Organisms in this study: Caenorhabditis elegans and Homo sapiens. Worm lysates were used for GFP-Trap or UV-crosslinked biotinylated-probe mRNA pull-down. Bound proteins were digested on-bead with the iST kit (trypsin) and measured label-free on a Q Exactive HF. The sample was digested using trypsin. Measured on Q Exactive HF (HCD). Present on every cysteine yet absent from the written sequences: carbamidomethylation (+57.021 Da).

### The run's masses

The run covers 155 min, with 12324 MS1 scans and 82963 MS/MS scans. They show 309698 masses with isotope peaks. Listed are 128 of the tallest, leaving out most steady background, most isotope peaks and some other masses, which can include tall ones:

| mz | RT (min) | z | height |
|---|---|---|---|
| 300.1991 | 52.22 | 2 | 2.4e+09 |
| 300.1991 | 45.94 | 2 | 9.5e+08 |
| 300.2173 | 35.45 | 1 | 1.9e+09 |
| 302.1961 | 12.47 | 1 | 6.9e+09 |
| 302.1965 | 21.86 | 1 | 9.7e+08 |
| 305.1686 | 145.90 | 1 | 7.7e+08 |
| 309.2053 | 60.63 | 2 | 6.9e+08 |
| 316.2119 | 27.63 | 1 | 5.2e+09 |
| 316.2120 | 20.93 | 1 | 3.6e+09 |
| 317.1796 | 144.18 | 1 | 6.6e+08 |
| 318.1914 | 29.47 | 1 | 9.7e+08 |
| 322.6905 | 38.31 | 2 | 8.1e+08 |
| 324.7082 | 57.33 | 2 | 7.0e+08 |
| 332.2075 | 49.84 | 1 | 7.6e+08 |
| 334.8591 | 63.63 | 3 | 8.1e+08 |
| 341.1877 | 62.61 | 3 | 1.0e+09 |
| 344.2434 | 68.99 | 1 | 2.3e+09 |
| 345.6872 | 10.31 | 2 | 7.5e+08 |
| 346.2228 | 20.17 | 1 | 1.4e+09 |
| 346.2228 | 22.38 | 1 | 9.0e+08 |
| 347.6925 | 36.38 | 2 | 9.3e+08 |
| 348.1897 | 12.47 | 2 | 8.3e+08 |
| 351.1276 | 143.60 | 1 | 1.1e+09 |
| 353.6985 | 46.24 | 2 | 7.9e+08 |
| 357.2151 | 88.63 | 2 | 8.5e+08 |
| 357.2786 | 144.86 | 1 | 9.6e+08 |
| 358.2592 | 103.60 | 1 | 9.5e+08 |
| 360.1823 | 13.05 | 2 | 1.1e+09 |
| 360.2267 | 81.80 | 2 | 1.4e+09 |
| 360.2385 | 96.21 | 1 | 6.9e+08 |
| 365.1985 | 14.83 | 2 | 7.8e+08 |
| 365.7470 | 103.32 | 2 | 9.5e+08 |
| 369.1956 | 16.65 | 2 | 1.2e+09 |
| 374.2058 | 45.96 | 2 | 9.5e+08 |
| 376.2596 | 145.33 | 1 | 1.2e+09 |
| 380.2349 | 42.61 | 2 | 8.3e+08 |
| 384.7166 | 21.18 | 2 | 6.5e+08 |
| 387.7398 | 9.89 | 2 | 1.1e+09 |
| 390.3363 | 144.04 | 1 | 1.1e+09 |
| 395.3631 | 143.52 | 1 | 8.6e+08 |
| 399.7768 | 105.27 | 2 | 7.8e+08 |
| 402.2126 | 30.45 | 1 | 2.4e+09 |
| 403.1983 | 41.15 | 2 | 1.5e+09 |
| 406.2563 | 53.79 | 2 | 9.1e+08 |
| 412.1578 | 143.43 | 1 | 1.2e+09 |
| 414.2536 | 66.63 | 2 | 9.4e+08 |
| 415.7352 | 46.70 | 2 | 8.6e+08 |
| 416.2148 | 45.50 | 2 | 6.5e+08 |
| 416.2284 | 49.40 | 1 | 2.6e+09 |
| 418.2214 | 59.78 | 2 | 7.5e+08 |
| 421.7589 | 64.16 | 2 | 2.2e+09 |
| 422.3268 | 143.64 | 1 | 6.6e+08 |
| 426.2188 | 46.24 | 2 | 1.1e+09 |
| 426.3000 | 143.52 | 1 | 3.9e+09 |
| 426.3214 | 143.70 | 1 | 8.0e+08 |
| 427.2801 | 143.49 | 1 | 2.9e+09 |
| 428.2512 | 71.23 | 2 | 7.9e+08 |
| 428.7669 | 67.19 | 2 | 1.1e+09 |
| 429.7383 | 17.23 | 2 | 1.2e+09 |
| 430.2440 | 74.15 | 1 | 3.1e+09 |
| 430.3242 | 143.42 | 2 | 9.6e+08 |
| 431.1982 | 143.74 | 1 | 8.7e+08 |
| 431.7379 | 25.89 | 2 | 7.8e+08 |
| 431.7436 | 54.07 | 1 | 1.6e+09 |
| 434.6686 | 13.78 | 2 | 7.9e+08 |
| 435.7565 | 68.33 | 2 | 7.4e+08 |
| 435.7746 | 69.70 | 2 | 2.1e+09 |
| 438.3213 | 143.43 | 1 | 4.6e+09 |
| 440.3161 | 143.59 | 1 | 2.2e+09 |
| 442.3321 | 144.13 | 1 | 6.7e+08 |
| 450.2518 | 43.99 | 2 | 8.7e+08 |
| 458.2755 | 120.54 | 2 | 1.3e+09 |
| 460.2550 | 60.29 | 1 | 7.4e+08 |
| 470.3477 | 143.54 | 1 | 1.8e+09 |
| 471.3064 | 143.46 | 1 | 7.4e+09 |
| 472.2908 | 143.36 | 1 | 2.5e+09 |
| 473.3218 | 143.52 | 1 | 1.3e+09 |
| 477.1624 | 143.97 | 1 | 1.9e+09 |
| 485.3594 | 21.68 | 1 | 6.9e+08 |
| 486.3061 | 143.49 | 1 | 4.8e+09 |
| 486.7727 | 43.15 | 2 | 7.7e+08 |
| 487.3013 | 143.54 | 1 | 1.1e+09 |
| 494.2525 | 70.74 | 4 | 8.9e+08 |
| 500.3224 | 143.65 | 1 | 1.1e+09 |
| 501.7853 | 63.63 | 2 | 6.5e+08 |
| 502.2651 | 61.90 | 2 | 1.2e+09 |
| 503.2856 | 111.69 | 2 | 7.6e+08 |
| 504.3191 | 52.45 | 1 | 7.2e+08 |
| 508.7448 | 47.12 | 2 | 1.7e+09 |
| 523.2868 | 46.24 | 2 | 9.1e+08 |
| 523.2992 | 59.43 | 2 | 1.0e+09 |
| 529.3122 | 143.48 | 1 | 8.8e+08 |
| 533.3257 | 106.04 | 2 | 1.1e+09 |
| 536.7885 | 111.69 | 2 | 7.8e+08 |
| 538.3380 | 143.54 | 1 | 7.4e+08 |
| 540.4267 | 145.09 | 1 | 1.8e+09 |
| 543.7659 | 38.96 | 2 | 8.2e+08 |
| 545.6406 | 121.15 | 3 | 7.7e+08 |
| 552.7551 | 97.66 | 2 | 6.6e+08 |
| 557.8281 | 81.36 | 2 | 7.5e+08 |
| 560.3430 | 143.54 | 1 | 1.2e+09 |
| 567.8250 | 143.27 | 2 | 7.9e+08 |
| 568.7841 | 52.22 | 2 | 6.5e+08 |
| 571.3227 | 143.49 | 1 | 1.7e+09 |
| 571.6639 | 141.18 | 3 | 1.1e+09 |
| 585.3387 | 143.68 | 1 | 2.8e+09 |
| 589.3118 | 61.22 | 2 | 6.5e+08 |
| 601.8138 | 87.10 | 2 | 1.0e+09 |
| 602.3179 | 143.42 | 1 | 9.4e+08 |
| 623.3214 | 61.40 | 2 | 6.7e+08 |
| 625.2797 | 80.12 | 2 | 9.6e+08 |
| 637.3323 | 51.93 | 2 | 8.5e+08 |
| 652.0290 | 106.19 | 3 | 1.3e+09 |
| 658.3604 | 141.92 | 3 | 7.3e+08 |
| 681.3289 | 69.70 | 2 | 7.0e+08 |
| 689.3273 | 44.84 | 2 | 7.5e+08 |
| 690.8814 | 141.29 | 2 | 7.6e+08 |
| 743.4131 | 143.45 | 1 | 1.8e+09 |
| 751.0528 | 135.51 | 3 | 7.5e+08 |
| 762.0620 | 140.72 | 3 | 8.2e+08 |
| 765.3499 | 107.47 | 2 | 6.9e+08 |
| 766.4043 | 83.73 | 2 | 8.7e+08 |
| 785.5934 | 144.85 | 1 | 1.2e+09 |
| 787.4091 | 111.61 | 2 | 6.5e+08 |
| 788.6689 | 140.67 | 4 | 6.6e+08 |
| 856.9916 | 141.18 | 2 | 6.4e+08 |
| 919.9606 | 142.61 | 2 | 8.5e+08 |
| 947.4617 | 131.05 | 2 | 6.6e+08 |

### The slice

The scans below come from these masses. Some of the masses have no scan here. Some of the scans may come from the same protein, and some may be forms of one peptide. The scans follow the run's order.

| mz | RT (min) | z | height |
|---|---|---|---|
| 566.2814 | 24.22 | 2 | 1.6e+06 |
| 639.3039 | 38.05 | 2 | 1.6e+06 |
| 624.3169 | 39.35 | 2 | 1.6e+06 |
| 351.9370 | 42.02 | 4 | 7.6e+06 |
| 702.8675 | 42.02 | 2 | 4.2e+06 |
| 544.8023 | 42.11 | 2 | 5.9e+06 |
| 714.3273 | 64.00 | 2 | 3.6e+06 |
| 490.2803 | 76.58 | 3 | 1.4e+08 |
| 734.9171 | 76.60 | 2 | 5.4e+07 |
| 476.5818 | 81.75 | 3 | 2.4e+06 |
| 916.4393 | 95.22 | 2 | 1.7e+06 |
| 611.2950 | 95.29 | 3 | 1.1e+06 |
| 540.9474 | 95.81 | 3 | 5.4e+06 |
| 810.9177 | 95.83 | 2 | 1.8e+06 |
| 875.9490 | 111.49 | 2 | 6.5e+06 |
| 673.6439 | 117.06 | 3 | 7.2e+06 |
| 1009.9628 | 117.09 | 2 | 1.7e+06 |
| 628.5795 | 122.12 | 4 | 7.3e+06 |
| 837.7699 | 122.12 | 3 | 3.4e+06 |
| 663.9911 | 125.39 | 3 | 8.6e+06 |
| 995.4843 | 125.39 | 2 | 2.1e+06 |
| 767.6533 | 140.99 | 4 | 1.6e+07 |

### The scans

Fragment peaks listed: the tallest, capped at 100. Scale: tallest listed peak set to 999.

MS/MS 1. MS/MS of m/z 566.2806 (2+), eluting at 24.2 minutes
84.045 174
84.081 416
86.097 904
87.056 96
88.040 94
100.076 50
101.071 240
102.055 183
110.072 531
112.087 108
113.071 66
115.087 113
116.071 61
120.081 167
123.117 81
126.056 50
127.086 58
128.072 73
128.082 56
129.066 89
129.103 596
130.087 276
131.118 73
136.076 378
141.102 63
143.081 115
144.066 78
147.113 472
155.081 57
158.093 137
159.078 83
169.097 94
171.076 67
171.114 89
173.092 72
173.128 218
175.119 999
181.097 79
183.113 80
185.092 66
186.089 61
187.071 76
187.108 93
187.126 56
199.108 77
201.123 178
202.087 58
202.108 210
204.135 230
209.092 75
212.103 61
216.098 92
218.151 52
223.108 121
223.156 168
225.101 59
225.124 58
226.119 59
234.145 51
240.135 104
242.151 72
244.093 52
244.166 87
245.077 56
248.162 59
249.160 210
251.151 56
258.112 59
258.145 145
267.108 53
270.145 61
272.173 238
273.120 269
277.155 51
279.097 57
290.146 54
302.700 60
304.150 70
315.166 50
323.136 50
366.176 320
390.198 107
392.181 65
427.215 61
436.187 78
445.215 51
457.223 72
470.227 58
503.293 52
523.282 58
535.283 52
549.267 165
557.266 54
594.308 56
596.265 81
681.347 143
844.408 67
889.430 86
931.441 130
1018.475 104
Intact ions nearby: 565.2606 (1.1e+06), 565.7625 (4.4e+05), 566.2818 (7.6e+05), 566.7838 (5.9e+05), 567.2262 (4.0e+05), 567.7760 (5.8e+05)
Plausible peptides:
  LSSYSATSSTK (0.99)
Fragment assignments: immonium K-NH3 84.081; immonium L/I 86.097; y1-H2O 129.103; y1-NH3 130.087; immonium Y 136.076; y1 147.113; a2 173.128; b2-H2O 183.113; b2 201.123; y2 248.162; b3-H2O 270.145; y9-H2O++ 457.223; y5 523.282; p-H2O++ 557.266; y6 594.308; y7 681.347; y8 844.408; y9 931.441; y10 1018.475

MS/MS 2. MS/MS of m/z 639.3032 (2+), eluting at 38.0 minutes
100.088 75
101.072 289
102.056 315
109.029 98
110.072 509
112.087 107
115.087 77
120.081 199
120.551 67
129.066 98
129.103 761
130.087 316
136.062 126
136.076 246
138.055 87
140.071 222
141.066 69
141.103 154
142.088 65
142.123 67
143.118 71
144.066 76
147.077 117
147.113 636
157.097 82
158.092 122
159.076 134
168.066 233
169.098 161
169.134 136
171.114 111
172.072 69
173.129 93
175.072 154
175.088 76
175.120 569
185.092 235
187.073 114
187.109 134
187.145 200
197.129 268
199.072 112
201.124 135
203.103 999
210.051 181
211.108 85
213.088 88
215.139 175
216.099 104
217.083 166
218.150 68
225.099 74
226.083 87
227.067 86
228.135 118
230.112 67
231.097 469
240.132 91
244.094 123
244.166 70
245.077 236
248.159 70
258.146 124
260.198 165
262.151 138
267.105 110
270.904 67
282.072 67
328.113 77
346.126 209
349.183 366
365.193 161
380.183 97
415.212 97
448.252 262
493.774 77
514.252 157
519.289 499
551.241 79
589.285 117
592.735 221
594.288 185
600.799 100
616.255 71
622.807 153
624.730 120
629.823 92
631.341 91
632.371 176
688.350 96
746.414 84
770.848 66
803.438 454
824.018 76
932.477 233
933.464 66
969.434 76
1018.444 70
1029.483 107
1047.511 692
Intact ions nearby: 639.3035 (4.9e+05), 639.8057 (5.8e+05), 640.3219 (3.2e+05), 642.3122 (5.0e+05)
Plausible peptides:
  TEDEGNLAVSSR (0.99)
Fragment assignments: immonium E 102.056; immonium R-NH3 112.087; y1-NH3 158.092; y1 175.120; a2 203.103; b2-H2O 213.088; b2 231.097; int AVS 258.146; y2 262.151; b3-H2O 328.113; b3 346.126; y3 349.183; y7-NH3++ 365.193; y4 448.252; y5 519.289; y6 632.371; y7 746.414; y8 803.438; y9 932.477; y10-H2O 1029.483; y10 1047.511

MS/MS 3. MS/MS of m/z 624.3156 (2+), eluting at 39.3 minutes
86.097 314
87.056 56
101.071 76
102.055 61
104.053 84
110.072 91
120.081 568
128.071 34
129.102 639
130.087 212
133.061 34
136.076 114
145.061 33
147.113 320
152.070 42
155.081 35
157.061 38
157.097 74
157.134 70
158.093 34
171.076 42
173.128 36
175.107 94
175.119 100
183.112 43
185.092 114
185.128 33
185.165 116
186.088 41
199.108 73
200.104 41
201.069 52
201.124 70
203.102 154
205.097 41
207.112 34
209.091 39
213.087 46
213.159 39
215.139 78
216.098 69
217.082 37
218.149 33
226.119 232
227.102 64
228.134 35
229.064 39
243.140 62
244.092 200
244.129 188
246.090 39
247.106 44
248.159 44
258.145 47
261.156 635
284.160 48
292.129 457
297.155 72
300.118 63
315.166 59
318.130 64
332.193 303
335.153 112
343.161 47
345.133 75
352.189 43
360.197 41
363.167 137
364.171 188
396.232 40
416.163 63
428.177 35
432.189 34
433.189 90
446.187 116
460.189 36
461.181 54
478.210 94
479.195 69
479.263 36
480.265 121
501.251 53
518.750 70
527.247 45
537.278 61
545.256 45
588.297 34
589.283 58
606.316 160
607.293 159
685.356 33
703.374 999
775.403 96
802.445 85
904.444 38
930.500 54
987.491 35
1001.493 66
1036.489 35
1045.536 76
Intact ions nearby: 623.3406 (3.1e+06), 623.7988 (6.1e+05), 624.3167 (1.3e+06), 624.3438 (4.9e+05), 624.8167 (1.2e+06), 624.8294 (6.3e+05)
Plausible peptides:
  TTDQVPASVSSR (0.99)
Fragment assignments: immonium Q 101.071; y1-NH3 158.093; a2 175.107; y1 175.119; b2-H2O 185.092; b2 203.102; int ASV 258.145; b3-H2O 300.118; b3 318.130; int DQV 343.161; y7++ 352.189; b4-H2O 428.177; b4 446.187; b5-H2O 527.247; b5 545.256; y6 606.316; y7-H2O 685.356; y7 703.374; y8 802.445; y9 930.500; y10 1045.536

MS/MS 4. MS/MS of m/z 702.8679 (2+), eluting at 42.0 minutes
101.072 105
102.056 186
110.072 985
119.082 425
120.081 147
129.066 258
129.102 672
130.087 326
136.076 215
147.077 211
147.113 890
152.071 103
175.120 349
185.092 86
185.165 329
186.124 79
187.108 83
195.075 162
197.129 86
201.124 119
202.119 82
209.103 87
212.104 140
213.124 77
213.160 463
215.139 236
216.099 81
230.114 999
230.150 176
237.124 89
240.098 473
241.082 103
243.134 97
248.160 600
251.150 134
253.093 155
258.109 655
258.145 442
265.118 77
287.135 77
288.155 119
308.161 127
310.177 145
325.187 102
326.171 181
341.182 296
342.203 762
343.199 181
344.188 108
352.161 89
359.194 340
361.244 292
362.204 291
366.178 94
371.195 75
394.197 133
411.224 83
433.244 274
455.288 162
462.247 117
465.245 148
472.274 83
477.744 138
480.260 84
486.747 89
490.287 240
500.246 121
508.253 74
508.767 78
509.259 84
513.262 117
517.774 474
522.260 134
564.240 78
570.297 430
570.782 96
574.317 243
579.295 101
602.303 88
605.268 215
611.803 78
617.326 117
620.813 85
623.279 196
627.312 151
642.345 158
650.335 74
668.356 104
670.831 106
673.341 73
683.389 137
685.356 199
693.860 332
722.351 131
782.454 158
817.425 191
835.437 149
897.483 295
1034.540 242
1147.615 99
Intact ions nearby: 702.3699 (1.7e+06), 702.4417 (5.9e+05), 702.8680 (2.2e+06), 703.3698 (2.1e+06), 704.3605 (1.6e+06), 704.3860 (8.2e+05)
Plausible peptides:
  EQLHDVLHANTK (0.99)
Fragment assignments: immonium Q 101.072; a1 102.056; immonium H 110.072; y1-H2O 129.102; y1-NH3 130.087; y1 147.113; int VL-CO 185.165; int HA 209.103; int VL 213.160; int NT 216.099; a2 230.114; y2-H2O 230.150; b2-H2O 240.098; b2-NH3 241.082; y2 248.160; int LH 251.150; int HD 253.093; b2 258.109; int ANT 287.135; a3 343.199; y3-H2O 344.188; int HDV 352.161; y3 362.204; int LHD 366.178; b3 371.195; y4 433.244; int LHDV 465.245; b8-H2O++ 477.744; a4 480.260; b8++ 486.747; b4 508.253; y9-H2O++ 508.767; y9-NH3++ 509.259; b9-H2O++ 513.262; y9++ 517.774; b9++ 522.260; y5 570.297; b10-NH3++ 570.782; y10++ 574.317; b10++ 579.295; b5-H2O 605.268; b11-H2O++ 620.813; b5 623.279; y6 683.389; p-H2O++ 693.860; b6 722.351; y7 782.454; b7-H2O 817.425; b7 835.437; y8 897.483; y9 1034.540; y10 1147.615

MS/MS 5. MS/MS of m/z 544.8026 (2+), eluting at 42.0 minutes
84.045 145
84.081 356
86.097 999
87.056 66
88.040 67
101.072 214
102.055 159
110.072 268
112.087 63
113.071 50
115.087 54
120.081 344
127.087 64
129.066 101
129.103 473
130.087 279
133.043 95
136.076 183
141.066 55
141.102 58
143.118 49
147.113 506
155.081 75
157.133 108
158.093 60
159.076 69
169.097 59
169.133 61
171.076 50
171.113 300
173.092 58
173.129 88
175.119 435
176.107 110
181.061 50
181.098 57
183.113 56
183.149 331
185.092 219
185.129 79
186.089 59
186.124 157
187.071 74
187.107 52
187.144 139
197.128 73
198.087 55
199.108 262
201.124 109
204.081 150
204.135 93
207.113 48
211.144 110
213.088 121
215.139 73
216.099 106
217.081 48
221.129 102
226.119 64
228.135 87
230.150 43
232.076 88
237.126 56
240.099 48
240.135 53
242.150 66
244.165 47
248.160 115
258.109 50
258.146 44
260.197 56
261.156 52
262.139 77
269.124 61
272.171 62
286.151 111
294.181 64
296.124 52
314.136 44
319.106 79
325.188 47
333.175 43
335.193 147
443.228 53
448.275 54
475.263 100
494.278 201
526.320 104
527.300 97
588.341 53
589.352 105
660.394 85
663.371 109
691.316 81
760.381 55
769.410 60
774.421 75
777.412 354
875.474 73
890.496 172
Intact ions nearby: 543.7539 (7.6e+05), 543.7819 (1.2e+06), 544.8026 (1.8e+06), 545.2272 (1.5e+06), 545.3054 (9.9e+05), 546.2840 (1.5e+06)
Plausible peptides:
  TPINSQLSTK (0.99)
Fragment assignments: immonium Q-NH3 84.045; immonium K-NH3 84.081; immonium L/I 86.097; immonium N 87.056; immonium Q 101.072; y1-H2O 129.103; y1-NH3 130.087; y1 147.113; a2 171.113; b2-H2O 181.098; b2 199.108; y2-H2O 230.150; y2 248.160; b3-H2O 294.181; int PIN 325.188; y3 335.193; int INSQ 443.228; y4 448.275; y9++ 494.278; y6 663.371; y7-NH3 760.381; y7 777.412; y8 890.496

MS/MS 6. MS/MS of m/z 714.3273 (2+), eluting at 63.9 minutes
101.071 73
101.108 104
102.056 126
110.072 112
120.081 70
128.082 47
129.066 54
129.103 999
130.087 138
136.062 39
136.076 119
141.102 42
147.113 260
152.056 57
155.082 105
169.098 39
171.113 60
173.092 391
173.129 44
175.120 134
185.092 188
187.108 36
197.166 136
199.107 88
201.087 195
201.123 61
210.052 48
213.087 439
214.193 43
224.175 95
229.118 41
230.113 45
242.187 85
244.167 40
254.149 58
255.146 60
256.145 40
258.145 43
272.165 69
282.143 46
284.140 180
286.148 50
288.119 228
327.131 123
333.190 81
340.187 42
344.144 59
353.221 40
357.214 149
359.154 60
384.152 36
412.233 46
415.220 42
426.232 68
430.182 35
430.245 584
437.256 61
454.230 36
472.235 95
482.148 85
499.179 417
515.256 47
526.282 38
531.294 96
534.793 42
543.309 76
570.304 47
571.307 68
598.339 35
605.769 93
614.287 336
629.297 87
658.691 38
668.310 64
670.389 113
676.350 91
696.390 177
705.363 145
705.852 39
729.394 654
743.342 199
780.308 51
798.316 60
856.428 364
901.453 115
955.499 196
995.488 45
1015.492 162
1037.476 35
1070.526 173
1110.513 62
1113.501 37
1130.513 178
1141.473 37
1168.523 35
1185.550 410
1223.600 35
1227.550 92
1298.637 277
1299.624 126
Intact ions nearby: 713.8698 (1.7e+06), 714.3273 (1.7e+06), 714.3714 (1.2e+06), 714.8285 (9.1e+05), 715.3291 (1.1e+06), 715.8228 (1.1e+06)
Plausible peptides:
  AEPDNGDPTTPWK (0.99)
Fragment assignments: immonium K 101.108; immonium E 102.056; y1-H2O 129.103; y1-NH3 130.087; y1 147.113; a2 173.092; b2 201.087; int PDN 327.131; y2 333.190; int PDNG 384.152; y3-H2O 412.233; y3 430.245; int PDNGD 499.179; y4 531.294; y11-NH3++ 605.769; y11++ 614.287; y6 729.394; y9 1015.492; y10 1130.513

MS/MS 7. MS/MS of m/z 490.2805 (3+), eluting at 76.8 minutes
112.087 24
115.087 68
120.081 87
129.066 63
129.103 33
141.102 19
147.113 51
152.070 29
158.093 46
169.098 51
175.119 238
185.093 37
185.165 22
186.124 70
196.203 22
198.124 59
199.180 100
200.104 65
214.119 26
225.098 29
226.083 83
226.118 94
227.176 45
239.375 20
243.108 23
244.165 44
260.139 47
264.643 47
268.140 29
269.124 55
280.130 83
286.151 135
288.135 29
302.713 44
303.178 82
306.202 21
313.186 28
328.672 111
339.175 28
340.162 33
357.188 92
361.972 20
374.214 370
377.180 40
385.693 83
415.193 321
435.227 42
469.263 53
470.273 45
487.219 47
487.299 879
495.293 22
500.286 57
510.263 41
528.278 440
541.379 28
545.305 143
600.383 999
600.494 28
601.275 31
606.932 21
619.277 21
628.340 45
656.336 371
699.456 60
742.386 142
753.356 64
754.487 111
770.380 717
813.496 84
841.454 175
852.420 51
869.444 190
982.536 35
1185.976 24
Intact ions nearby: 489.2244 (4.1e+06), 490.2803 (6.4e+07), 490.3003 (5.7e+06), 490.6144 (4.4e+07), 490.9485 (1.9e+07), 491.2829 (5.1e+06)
Plausible peptides:
  REELQNVIIAQR (0.99)
Fragment assignments: immonium R-NH3 112.087; y1-NH3 158.093; y1 175.119; int NV-CO 186.124; int II-CO 199.180; int AQ 200.104; int NV 214.119; int II 227.176; int QN 243.108; b4++ 264.643; b2-H2O 268.140; b2-NH3 269.124; b2 286.151; y2 303.178; int IAQ 313.186; b5++ 328.672; y3-NH3 357.188; y3 374.214; b6-NH3++ 377.180; b6++ 385.693; b3 415.193; b7++ 435.227; y4-NH3 470.273; y4 487.299; a4 500.286; b4-H2O 510.263; b4 528.278; y5 600.383; a5 628.340; b5 656.336; y6 699.456; a6 742.386; b6-NH3 753.356; b6 770.380; y7 813.496; a7 841.454; b7-NH3 852.420; b7 869.444; b8 982.536

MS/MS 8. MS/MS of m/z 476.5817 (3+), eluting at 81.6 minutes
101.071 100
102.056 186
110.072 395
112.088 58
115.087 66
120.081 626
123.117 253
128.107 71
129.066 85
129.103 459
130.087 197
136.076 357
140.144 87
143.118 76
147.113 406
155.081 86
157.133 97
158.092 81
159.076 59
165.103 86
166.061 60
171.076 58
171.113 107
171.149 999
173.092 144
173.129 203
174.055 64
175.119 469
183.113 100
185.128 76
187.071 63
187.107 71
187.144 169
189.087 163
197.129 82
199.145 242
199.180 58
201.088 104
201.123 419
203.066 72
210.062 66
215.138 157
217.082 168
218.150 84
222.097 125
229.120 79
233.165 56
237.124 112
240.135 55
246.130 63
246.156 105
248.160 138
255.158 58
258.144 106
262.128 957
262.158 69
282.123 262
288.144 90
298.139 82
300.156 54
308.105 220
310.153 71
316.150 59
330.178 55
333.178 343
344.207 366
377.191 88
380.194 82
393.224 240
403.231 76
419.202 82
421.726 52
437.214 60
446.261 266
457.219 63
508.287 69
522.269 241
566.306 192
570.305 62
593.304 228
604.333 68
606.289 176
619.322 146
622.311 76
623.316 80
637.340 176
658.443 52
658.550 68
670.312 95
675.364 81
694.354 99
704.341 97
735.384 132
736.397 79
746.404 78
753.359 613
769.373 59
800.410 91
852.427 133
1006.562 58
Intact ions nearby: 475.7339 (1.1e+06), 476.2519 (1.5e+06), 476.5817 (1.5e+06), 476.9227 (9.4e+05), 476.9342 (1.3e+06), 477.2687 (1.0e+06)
Plausible peptides:
  ELHGISPTAEFAR (0.99)
Fragment assignments: a1 102.056; immonium H 110.072; immonium R-NH3 112.088; immonium F 120.081; y1-NH3 158.092; y1 175.119; a2 215.138; int GIS-H2O 240.135; y2 246.156; int GIS 258.144; b3 380.194; y3 393.224; b4-H2O 419.202; b4 437.214; y4 522.269; y5 593.304; b6-H2O 619.322; b6 637.340; y6 694.354

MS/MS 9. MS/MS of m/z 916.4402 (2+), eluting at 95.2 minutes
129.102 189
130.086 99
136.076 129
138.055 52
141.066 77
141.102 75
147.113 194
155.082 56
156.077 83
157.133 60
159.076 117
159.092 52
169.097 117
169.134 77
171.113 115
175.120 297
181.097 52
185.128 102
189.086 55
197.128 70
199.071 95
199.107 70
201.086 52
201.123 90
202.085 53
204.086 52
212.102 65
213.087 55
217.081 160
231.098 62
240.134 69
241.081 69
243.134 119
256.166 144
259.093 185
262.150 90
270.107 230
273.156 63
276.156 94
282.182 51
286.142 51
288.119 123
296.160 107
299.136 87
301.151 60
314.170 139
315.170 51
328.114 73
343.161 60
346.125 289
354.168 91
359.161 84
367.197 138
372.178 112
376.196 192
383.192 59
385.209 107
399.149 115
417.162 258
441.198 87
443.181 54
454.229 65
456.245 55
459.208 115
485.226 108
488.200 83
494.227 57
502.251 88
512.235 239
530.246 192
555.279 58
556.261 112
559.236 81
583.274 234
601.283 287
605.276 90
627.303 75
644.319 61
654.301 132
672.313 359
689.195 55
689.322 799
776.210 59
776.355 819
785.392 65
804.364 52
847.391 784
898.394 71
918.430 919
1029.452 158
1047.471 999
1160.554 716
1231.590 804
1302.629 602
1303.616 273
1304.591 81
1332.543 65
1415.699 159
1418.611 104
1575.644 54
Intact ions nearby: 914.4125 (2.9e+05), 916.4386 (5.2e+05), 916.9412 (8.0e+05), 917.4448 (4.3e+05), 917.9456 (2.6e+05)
Plausible peptides:
  ASEELAALEAASPSENSR (0.99)
Fragment assignments: b2-H2O 141.066; int LA-CO 157.133; b2 159.076; y1 175.120; int LA 185.128; int SE-CO 189.086; int SE-H2O 199.071; int EA 201.086; int SE 217.081; int EE-CO 231.098; int EE-H2O 241.081; int EL 243.134; int LAA 256.166; int EE 259.093; y2 262.150; b3-H2O 270.107; b3 288.119; int ELA-H2O 296.160; int ELA 314.170; int SEE-H2O 328.114; int ASPS 343.161; int SEE 346.125; int EEL-H2O 354.168; int EEL 372.178; y3 376.196; int ELAA 385.209; b4-H2O 399.149; b4 417.162; int SEEL 459.208; a5 502.251; b5-H2O 512.235; b5 530.246; b6-H2O 583.274; b6 601.283; b7 672.313; y6 689.322; y7 776.355; y8 847.391; y9 918.430; y10-H2O 1029.452; y10 1047.471; y11 1160.554; y12 1231.590; y13 1302.629

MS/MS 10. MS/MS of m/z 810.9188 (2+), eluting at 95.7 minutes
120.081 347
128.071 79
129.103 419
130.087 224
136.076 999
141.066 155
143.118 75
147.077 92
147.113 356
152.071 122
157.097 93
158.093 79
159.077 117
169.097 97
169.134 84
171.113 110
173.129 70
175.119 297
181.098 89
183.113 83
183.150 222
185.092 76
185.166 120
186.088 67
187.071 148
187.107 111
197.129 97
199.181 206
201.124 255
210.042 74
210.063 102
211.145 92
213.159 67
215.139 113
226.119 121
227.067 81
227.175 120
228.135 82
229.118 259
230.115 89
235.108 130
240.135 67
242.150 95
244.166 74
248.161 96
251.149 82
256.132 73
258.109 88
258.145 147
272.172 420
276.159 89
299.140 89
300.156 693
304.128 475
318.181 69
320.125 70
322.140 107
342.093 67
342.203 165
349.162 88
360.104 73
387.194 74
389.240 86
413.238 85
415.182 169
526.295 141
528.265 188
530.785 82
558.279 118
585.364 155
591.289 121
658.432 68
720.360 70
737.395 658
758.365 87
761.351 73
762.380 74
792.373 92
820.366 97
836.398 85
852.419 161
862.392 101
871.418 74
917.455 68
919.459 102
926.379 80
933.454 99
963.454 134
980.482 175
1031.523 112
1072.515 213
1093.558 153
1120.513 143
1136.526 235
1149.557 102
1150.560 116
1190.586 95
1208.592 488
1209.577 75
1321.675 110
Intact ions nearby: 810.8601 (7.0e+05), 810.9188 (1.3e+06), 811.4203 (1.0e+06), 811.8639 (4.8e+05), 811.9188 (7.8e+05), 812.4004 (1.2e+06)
Plausible peptides:
  ADIIDLQDPNHLEK (0.99)
Fragment assignments: y1-H2O 129.103; y1-NH3 130.087; y1 147.113; a2 159.077; b2 187.071; y2-H2O 258.145; y2 276.159; b3 300.156; int DII 342.203; int PNH 349.162; y3 389.240; b4 413.238; y4 526.295; b5 528.265; int PNHLE 591.289; y6-NH3 720.360; y6 737.395; y7 852.419; y8-NH3 963.454; y8 980.482; y9 1093.558; y10-H2O 1190.586; y10 1208.592; y11 1321.675

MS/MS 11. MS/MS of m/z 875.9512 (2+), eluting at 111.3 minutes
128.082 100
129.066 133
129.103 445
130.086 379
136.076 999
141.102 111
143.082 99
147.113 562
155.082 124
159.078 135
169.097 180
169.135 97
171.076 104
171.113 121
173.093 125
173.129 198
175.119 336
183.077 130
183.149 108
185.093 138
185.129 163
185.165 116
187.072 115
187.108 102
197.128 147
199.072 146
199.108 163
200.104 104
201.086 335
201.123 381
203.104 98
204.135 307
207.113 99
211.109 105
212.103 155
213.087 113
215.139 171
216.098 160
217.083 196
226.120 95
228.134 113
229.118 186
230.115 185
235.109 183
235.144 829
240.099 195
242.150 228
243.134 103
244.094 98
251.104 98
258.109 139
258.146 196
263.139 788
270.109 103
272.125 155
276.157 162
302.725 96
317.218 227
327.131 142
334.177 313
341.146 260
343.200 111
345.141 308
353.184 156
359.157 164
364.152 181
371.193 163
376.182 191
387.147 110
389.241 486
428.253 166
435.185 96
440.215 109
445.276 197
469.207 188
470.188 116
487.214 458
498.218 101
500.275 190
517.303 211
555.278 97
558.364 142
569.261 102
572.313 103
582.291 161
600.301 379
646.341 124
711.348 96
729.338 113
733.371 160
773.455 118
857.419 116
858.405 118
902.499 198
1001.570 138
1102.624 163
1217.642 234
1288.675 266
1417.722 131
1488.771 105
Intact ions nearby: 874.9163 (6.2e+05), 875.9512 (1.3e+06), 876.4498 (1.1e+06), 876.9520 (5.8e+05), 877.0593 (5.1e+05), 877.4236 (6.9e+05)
Plausible peptides:
  VYAEADTVENTLQLGK (0.99)
Fragment assignments: y1-H2O 129.103; y1-NH3 130.086; immonium Y 136.076; y1 147.113; y2-NH3 187.108; y2 204.135; a2 235.144; b2 263.139; int AEA 272.125; y3 317.218; int ENT-H2O 327.131; b3 334.177; int TLQ 343.200; int ENT 345.141; int YAE 364.152; y4-NH3 428.253; y4 445.276; y5 558.364; y7 773.455; y8 902.499; y9 1001.570; y10 1102.624; y11 1217.642; y12 1288.675; y13 1417.722; y14 1488.771

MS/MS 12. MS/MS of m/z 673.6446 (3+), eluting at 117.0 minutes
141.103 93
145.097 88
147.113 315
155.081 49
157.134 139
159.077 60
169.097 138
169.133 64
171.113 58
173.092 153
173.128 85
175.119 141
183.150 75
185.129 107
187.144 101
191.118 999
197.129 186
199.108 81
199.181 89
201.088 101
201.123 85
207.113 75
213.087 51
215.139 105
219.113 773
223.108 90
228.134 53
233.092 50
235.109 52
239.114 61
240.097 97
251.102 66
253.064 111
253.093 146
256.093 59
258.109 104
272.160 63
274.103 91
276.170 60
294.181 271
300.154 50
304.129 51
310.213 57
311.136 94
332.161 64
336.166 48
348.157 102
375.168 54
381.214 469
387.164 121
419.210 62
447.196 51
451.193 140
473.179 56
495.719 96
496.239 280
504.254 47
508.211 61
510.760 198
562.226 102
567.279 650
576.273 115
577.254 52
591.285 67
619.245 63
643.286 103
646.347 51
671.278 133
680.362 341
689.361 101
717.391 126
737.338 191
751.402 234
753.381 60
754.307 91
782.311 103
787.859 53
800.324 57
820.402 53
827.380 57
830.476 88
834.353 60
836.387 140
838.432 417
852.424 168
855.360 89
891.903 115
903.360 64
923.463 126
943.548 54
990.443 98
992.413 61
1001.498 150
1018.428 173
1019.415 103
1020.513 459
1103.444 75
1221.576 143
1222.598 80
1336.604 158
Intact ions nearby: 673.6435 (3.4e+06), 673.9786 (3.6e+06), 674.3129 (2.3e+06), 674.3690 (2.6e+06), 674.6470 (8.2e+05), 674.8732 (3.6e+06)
Plausible peptides:
  FAEPTHDGYYSAIADSFK (0.99)
Fragment assignments: y1 147.113; int AI-CO 157.134; int SA 159.077; int PT-CO 171.113; int AE-CO 173.092; int AI 185.129; a2 191.118; int PT 199.108; int AE 201.088; int SF-CO 207.113; b2 219.113; int YS-CO 223.108; int YS-H2O 233.092; int SF 235.109; int TH 239.114; int YS 251.102; int HD 253.093; int ADS-H2O 256.093; int SAI 272.160; int ADS 274.103; y2-H2O 276.170; y2 294.181; int IAD 300.154; int PTH 336.166; b3 348.157; y3 381.214; int PTHD 451.193; int HDGY 473.179; y4 496.239; y5 567.279; int PTHDGY 671.278; y6 680.362; y13++ 737.338; y7 751.402; y14++ 787.859; y15-H2O++ 827.380; y15++ 836.387; y8 838.432; b8 855.360; y16-H2O++ 891.903; y9 1001.498; b9 1018.428; y11 1221.576; y12 1336.604

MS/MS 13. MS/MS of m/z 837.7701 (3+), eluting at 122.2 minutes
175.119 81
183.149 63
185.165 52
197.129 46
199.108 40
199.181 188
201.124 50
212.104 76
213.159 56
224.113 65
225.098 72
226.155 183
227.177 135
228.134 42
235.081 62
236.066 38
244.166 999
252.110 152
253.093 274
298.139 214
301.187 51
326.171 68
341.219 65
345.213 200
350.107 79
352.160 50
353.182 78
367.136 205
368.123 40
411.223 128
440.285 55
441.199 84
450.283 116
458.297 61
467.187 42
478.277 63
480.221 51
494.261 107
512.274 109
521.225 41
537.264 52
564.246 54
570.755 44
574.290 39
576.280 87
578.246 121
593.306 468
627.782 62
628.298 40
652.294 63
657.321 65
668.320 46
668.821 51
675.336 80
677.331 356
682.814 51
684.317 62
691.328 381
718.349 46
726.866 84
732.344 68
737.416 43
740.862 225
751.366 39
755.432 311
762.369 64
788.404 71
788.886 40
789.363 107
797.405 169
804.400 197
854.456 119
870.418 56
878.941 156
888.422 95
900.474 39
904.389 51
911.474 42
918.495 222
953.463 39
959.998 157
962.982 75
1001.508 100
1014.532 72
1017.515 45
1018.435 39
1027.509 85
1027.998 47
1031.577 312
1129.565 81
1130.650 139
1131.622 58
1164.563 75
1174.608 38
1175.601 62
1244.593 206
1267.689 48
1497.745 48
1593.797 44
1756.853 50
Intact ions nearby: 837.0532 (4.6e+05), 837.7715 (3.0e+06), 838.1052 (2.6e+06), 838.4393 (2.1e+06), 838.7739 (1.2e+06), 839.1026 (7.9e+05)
Plausible peptides:
  LLNHDPNPIDDHVIYPAELTPK (0.99)
Fragment assignments: int VI-CO 185.165; int TP 199.108; a2 199.181; int PN 212.104; int VI 213.159; int NH-CO 224.113; int HD-CO 225.098; y2-H2O 226.155; b2 227.177; int LN 228.134; y2 244.166; int NH 252.110; int HD 253.093; int PAE 298.139; int PID 326.171; b3 341.219; y3 345.213; int DHV 352.160; int NHD 367.136; int DDH 368.123; int PAEL 411.223; y4-H2O 440.285; int PIDD 441.199; a4 450.283; y4 458.297; int DDHV 467.187; b4 478.277; int LNHD 480.221; int PAELT 512.274; int PNPID 537.264; b5-NH3 576.280; b5 593.306; int PNPIDD 652.294; b12-NH3++ 682.814; b12++ 691.328; b13-NH3++ 732.344; y7-H2O 737.416; b13++ 740.862; y7 755.432; b14-H2O++ 788.404; b14-NH3++ 788.886; b14++ 797.405; b7 804.400; y15++ 854.456; b15-NH3++ 870.418; b15++ 878.941; y8-H2O 900.474; y16++ 911.474; y8 918.495; y17++ 959.998; b17++ 962.982; b9 1014.532; y18++ 1017.515; b18++ 1027.509; y9 1031.577; b10 1129.565; y10 1130.650; b11 1244.593; y13 1497.745; b14 1593.797; b15 1756.853

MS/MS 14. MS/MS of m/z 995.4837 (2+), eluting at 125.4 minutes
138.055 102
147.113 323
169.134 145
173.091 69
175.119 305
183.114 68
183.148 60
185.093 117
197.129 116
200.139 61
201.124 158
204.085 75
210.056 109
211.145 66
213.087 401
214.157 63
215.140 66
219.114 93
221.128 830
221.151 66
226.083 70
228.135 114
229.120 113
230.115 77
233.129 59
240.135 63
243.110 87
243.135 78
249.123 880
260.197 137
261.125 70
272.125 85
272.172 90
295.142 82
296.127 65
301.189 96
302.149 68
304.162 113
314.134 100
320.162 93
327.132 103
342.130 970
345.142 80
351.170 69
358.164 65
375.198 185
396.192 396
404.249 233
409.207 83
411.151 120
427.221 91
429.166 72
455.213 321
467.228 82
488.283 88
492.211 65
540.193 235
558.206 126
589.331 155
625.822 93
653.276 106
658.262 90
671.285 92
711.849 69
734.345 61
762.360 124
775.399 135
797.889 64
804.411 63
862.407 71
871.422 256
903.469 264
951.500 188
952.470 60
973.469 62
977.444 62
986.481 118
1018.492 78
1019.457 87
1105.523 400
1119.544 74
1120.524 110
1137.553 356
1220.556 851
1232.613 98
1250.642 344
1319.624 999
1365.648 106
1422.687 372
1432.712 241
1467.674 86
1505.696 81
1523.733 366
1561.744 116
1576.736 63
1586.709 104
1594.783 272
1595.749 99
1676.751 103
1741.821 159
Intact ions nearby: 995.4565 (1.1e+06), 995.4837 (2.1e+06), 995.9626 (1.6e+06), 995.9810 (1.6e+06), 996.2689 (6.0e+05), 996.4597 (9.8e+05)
Plausible peptides:
  TFFATGDIGEFREDGSLK (0.99)
Fragment assignments: y1 147.113; a2 221.128; int ATG 230.115; b2 249.123; y2 260.197; int FAT-H2O 302.149; int FAT 320.162; int ATGD 345.142; b3 396.192; y4 404.249; b4 467.228; y11++ 625.822; y13++ 711.849; y15++ 797.889; y16++ 871.422; p-H2O++ 986.481; y10-H2O 1119.544; y10-NH3 1120.524; y10 1137.553; y11 1250.642; y13 1422.687; y14 1523.733; b14 1586.709; y15 1594.783

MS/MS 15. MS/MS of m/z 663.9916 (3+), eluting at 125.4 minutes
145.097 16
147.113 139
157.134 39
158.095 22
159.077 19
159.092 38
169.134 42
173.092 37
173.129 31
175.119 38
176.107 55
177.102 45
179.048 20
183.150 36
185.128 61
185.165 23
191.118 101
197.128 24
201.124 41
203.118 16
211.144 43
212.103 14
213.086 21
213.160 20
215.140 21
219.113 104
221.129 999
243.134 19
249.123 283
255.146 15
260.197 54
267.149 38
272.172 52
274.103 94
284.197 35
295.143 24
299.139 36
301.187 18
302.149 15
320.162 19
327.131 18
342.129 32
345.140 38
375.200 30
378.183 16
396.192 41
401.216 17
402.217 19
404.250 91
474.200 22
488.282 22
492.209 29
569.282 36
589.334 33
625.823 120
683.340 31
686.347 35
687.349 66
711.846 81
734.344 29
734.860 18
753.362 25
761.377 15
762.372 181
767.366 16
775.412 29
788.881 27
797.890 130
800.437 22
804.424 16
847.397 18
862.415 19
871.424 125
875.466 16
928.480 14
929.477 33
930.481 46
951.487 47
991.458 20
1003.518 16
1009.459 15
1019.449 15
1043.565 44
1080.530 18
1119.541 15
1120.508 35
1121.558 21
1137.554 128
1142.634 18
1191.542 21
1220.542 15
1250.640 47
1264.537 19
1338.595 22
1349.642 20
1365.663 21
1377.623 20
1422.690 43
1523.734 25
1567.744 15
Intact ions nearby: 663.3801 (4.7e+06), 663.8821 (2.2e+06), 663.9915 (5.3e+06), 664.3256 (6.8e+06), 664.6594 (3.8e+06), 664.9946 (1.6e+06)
Same neutral mass as scan 14, in a different charge state and at about the same time. The peaks in common include scan 14's y10, y11, y11++, y13, y13++, y14, y15++ and y16++.
Plausible peptides:
  TFFATGDIGEFREDGSLK (0.99)
Fragment assignments: int AT-CO 145.097; y1 147.113; int TG 159.077; int AT 173.092; int SL-CO 173.129; int FA-CO 191.118; int SL 201.124; int FA 219.113; a2 221.129; b2 249.123; y2 260.197; int FF-CO 267.149; int TGD 274.103; int FF 295.143; int FAT-H2O 302.149; int FAT 320.162; int ATGD 345.140; b3-H2O 378.183; b3 396.192; y4 404.250; y10++ 569.282; y11++ 625.823; y12++ 683.340; y13++ 711.846; y14-H2O++ 753.362; y14++ 762.372; y15-H2O++ 788.881; y15++ 797.890; y7 804.424; y16-H2O++ 862.415; y16++ 871.424; y8 951.487; y9 1080.530; y10-H2O 1119.541; y10 1137.554; y11 1250.640; y12 1365.663; y13 1422.690; y14 1523.734

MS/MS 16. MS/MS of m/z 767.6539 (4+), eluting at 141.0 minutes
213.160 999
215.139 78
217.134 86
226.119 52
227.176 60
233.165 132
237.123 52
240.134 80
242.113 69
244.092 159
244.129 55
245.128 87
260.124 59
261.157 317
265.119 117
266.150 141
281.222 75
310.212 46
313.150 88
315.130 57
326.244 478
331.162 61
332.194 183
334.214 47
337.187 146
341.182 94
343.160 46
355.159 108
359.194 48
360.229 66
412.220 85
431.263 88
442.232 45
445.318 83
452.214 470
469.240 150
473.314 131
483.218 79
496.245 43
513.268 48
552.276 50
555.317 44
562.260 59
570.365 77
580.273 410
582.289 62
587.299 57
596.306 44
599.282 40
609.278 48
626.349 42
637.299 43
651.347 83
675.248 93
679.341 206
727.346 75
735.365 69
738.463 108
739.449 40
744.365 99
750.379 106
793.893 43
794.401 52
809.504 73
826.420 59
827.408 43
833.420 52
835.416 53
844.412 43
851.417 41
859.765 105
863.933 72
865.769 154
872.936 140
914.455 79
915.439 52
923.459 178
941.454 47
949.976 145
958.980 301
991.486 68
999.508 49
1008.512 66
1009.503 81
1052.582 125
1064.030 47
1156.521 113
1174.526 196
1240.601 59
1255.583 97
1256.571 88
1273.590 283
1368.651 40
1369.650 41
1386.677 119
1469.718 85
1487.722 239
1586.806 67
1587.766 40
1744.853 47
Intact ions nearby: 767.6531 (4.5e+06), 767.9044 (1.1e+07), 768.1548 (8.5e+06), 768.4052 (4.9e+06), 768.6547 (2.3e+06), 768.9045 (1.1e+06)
Plausible peptides: unknown

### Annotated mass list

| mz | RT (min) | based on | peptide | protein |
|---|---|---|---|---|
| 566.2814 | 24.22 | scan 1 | LSSYSATSSTK | trap-3 |
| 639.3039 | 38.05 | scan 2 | TEDEGNLAVSSR | Integrase zinc-binding domain-containing protein (Q21234) |
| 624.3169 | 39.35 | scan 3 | TTDQVPASVSSR | Integrase zinc-binding domain-containing protein (Q21234) |
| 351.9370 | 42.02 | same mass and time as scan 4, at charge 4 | EQLHDVLHANTK | nrf-5 |
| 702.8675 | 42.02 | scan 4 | EQLHDVLHANTK | nrf-5 |
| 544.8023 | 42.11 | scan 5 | TPINSQLSTK | pir-2 |
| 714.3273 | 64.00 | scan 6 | AEPDNGDPTTPWK | acs-17 |
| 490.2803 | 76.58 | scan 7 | REELQNVIIAQR | rpl-36 |
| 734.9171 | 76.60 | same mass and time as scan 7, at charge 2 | REELQNVIIAQR | rpl-36 |
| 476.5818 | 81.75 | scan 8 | ELHGISPTAEFAR | wrb-1 |
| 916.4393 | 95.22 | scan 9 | ASEELAALEAASPSENSR | wrb-1 |
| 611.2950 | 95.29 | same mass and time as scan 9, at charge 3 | ASEELAALEAASPSENSR | wrb-1 |
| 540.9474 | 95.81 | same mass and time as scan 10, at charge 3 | ADIIDLQDPNHLEK | cyn-4 |
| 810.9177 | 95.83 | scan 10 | ADIIDLQDPNHLEK | cyn-4 |
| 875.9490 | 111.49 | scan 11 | VYAEADTVENTLQLGK | pgm-3 |
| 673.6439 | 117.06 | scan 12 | FAEPTHDGYYSAIADSFK | pgm-3 |
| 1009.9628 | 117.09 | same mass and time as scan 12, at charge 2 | FAEPTHDGYYSAIADSFK | pgm-3 |
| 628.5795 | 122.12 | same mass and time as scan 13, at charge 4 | LLNHDPNPIDDHVIYPAELTPK | acp-6 |
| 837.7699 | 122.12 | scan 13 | LLNHDPNPIDDHVIYPAELTPK | acp-6 |
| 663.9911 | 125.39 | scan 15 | TFFATGDIGEFREDGSLK | acs-17 |
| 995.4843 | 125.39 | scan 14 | TFFATGDIGEFREDGSLK | acs-17 |
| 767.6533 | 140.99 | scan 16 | unlabelled | - |

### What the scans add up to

- Scans 2 and 3: 2 peptides of Integrase zinc-binding domain-containing protein (CELE_K04G7.1, Q21234). These scans cover residues 56-67 and 337-348 of its 558 residues.
- Scans 6, 14 and 15: 2 peptides of long-chain-fatty-acid--CoA ligase (acs-17, Q18660). These scans cover residues 60-72 and 558-575 of its 718 residues.
- Scans 8 and 9: 2 peptides of Guided entry of tail-anchored proteins factor 1 (wrb-1, Q8WTM8). These scans cover residues 67-79 and 90-107 of its 196 residues.
- Scans 11 and 12: 2 peptides of Phosphoacetylglucosamine mutase (pgm-3, Q19680). These scans cover residues 183-200 and 522-537 of its 550 residues.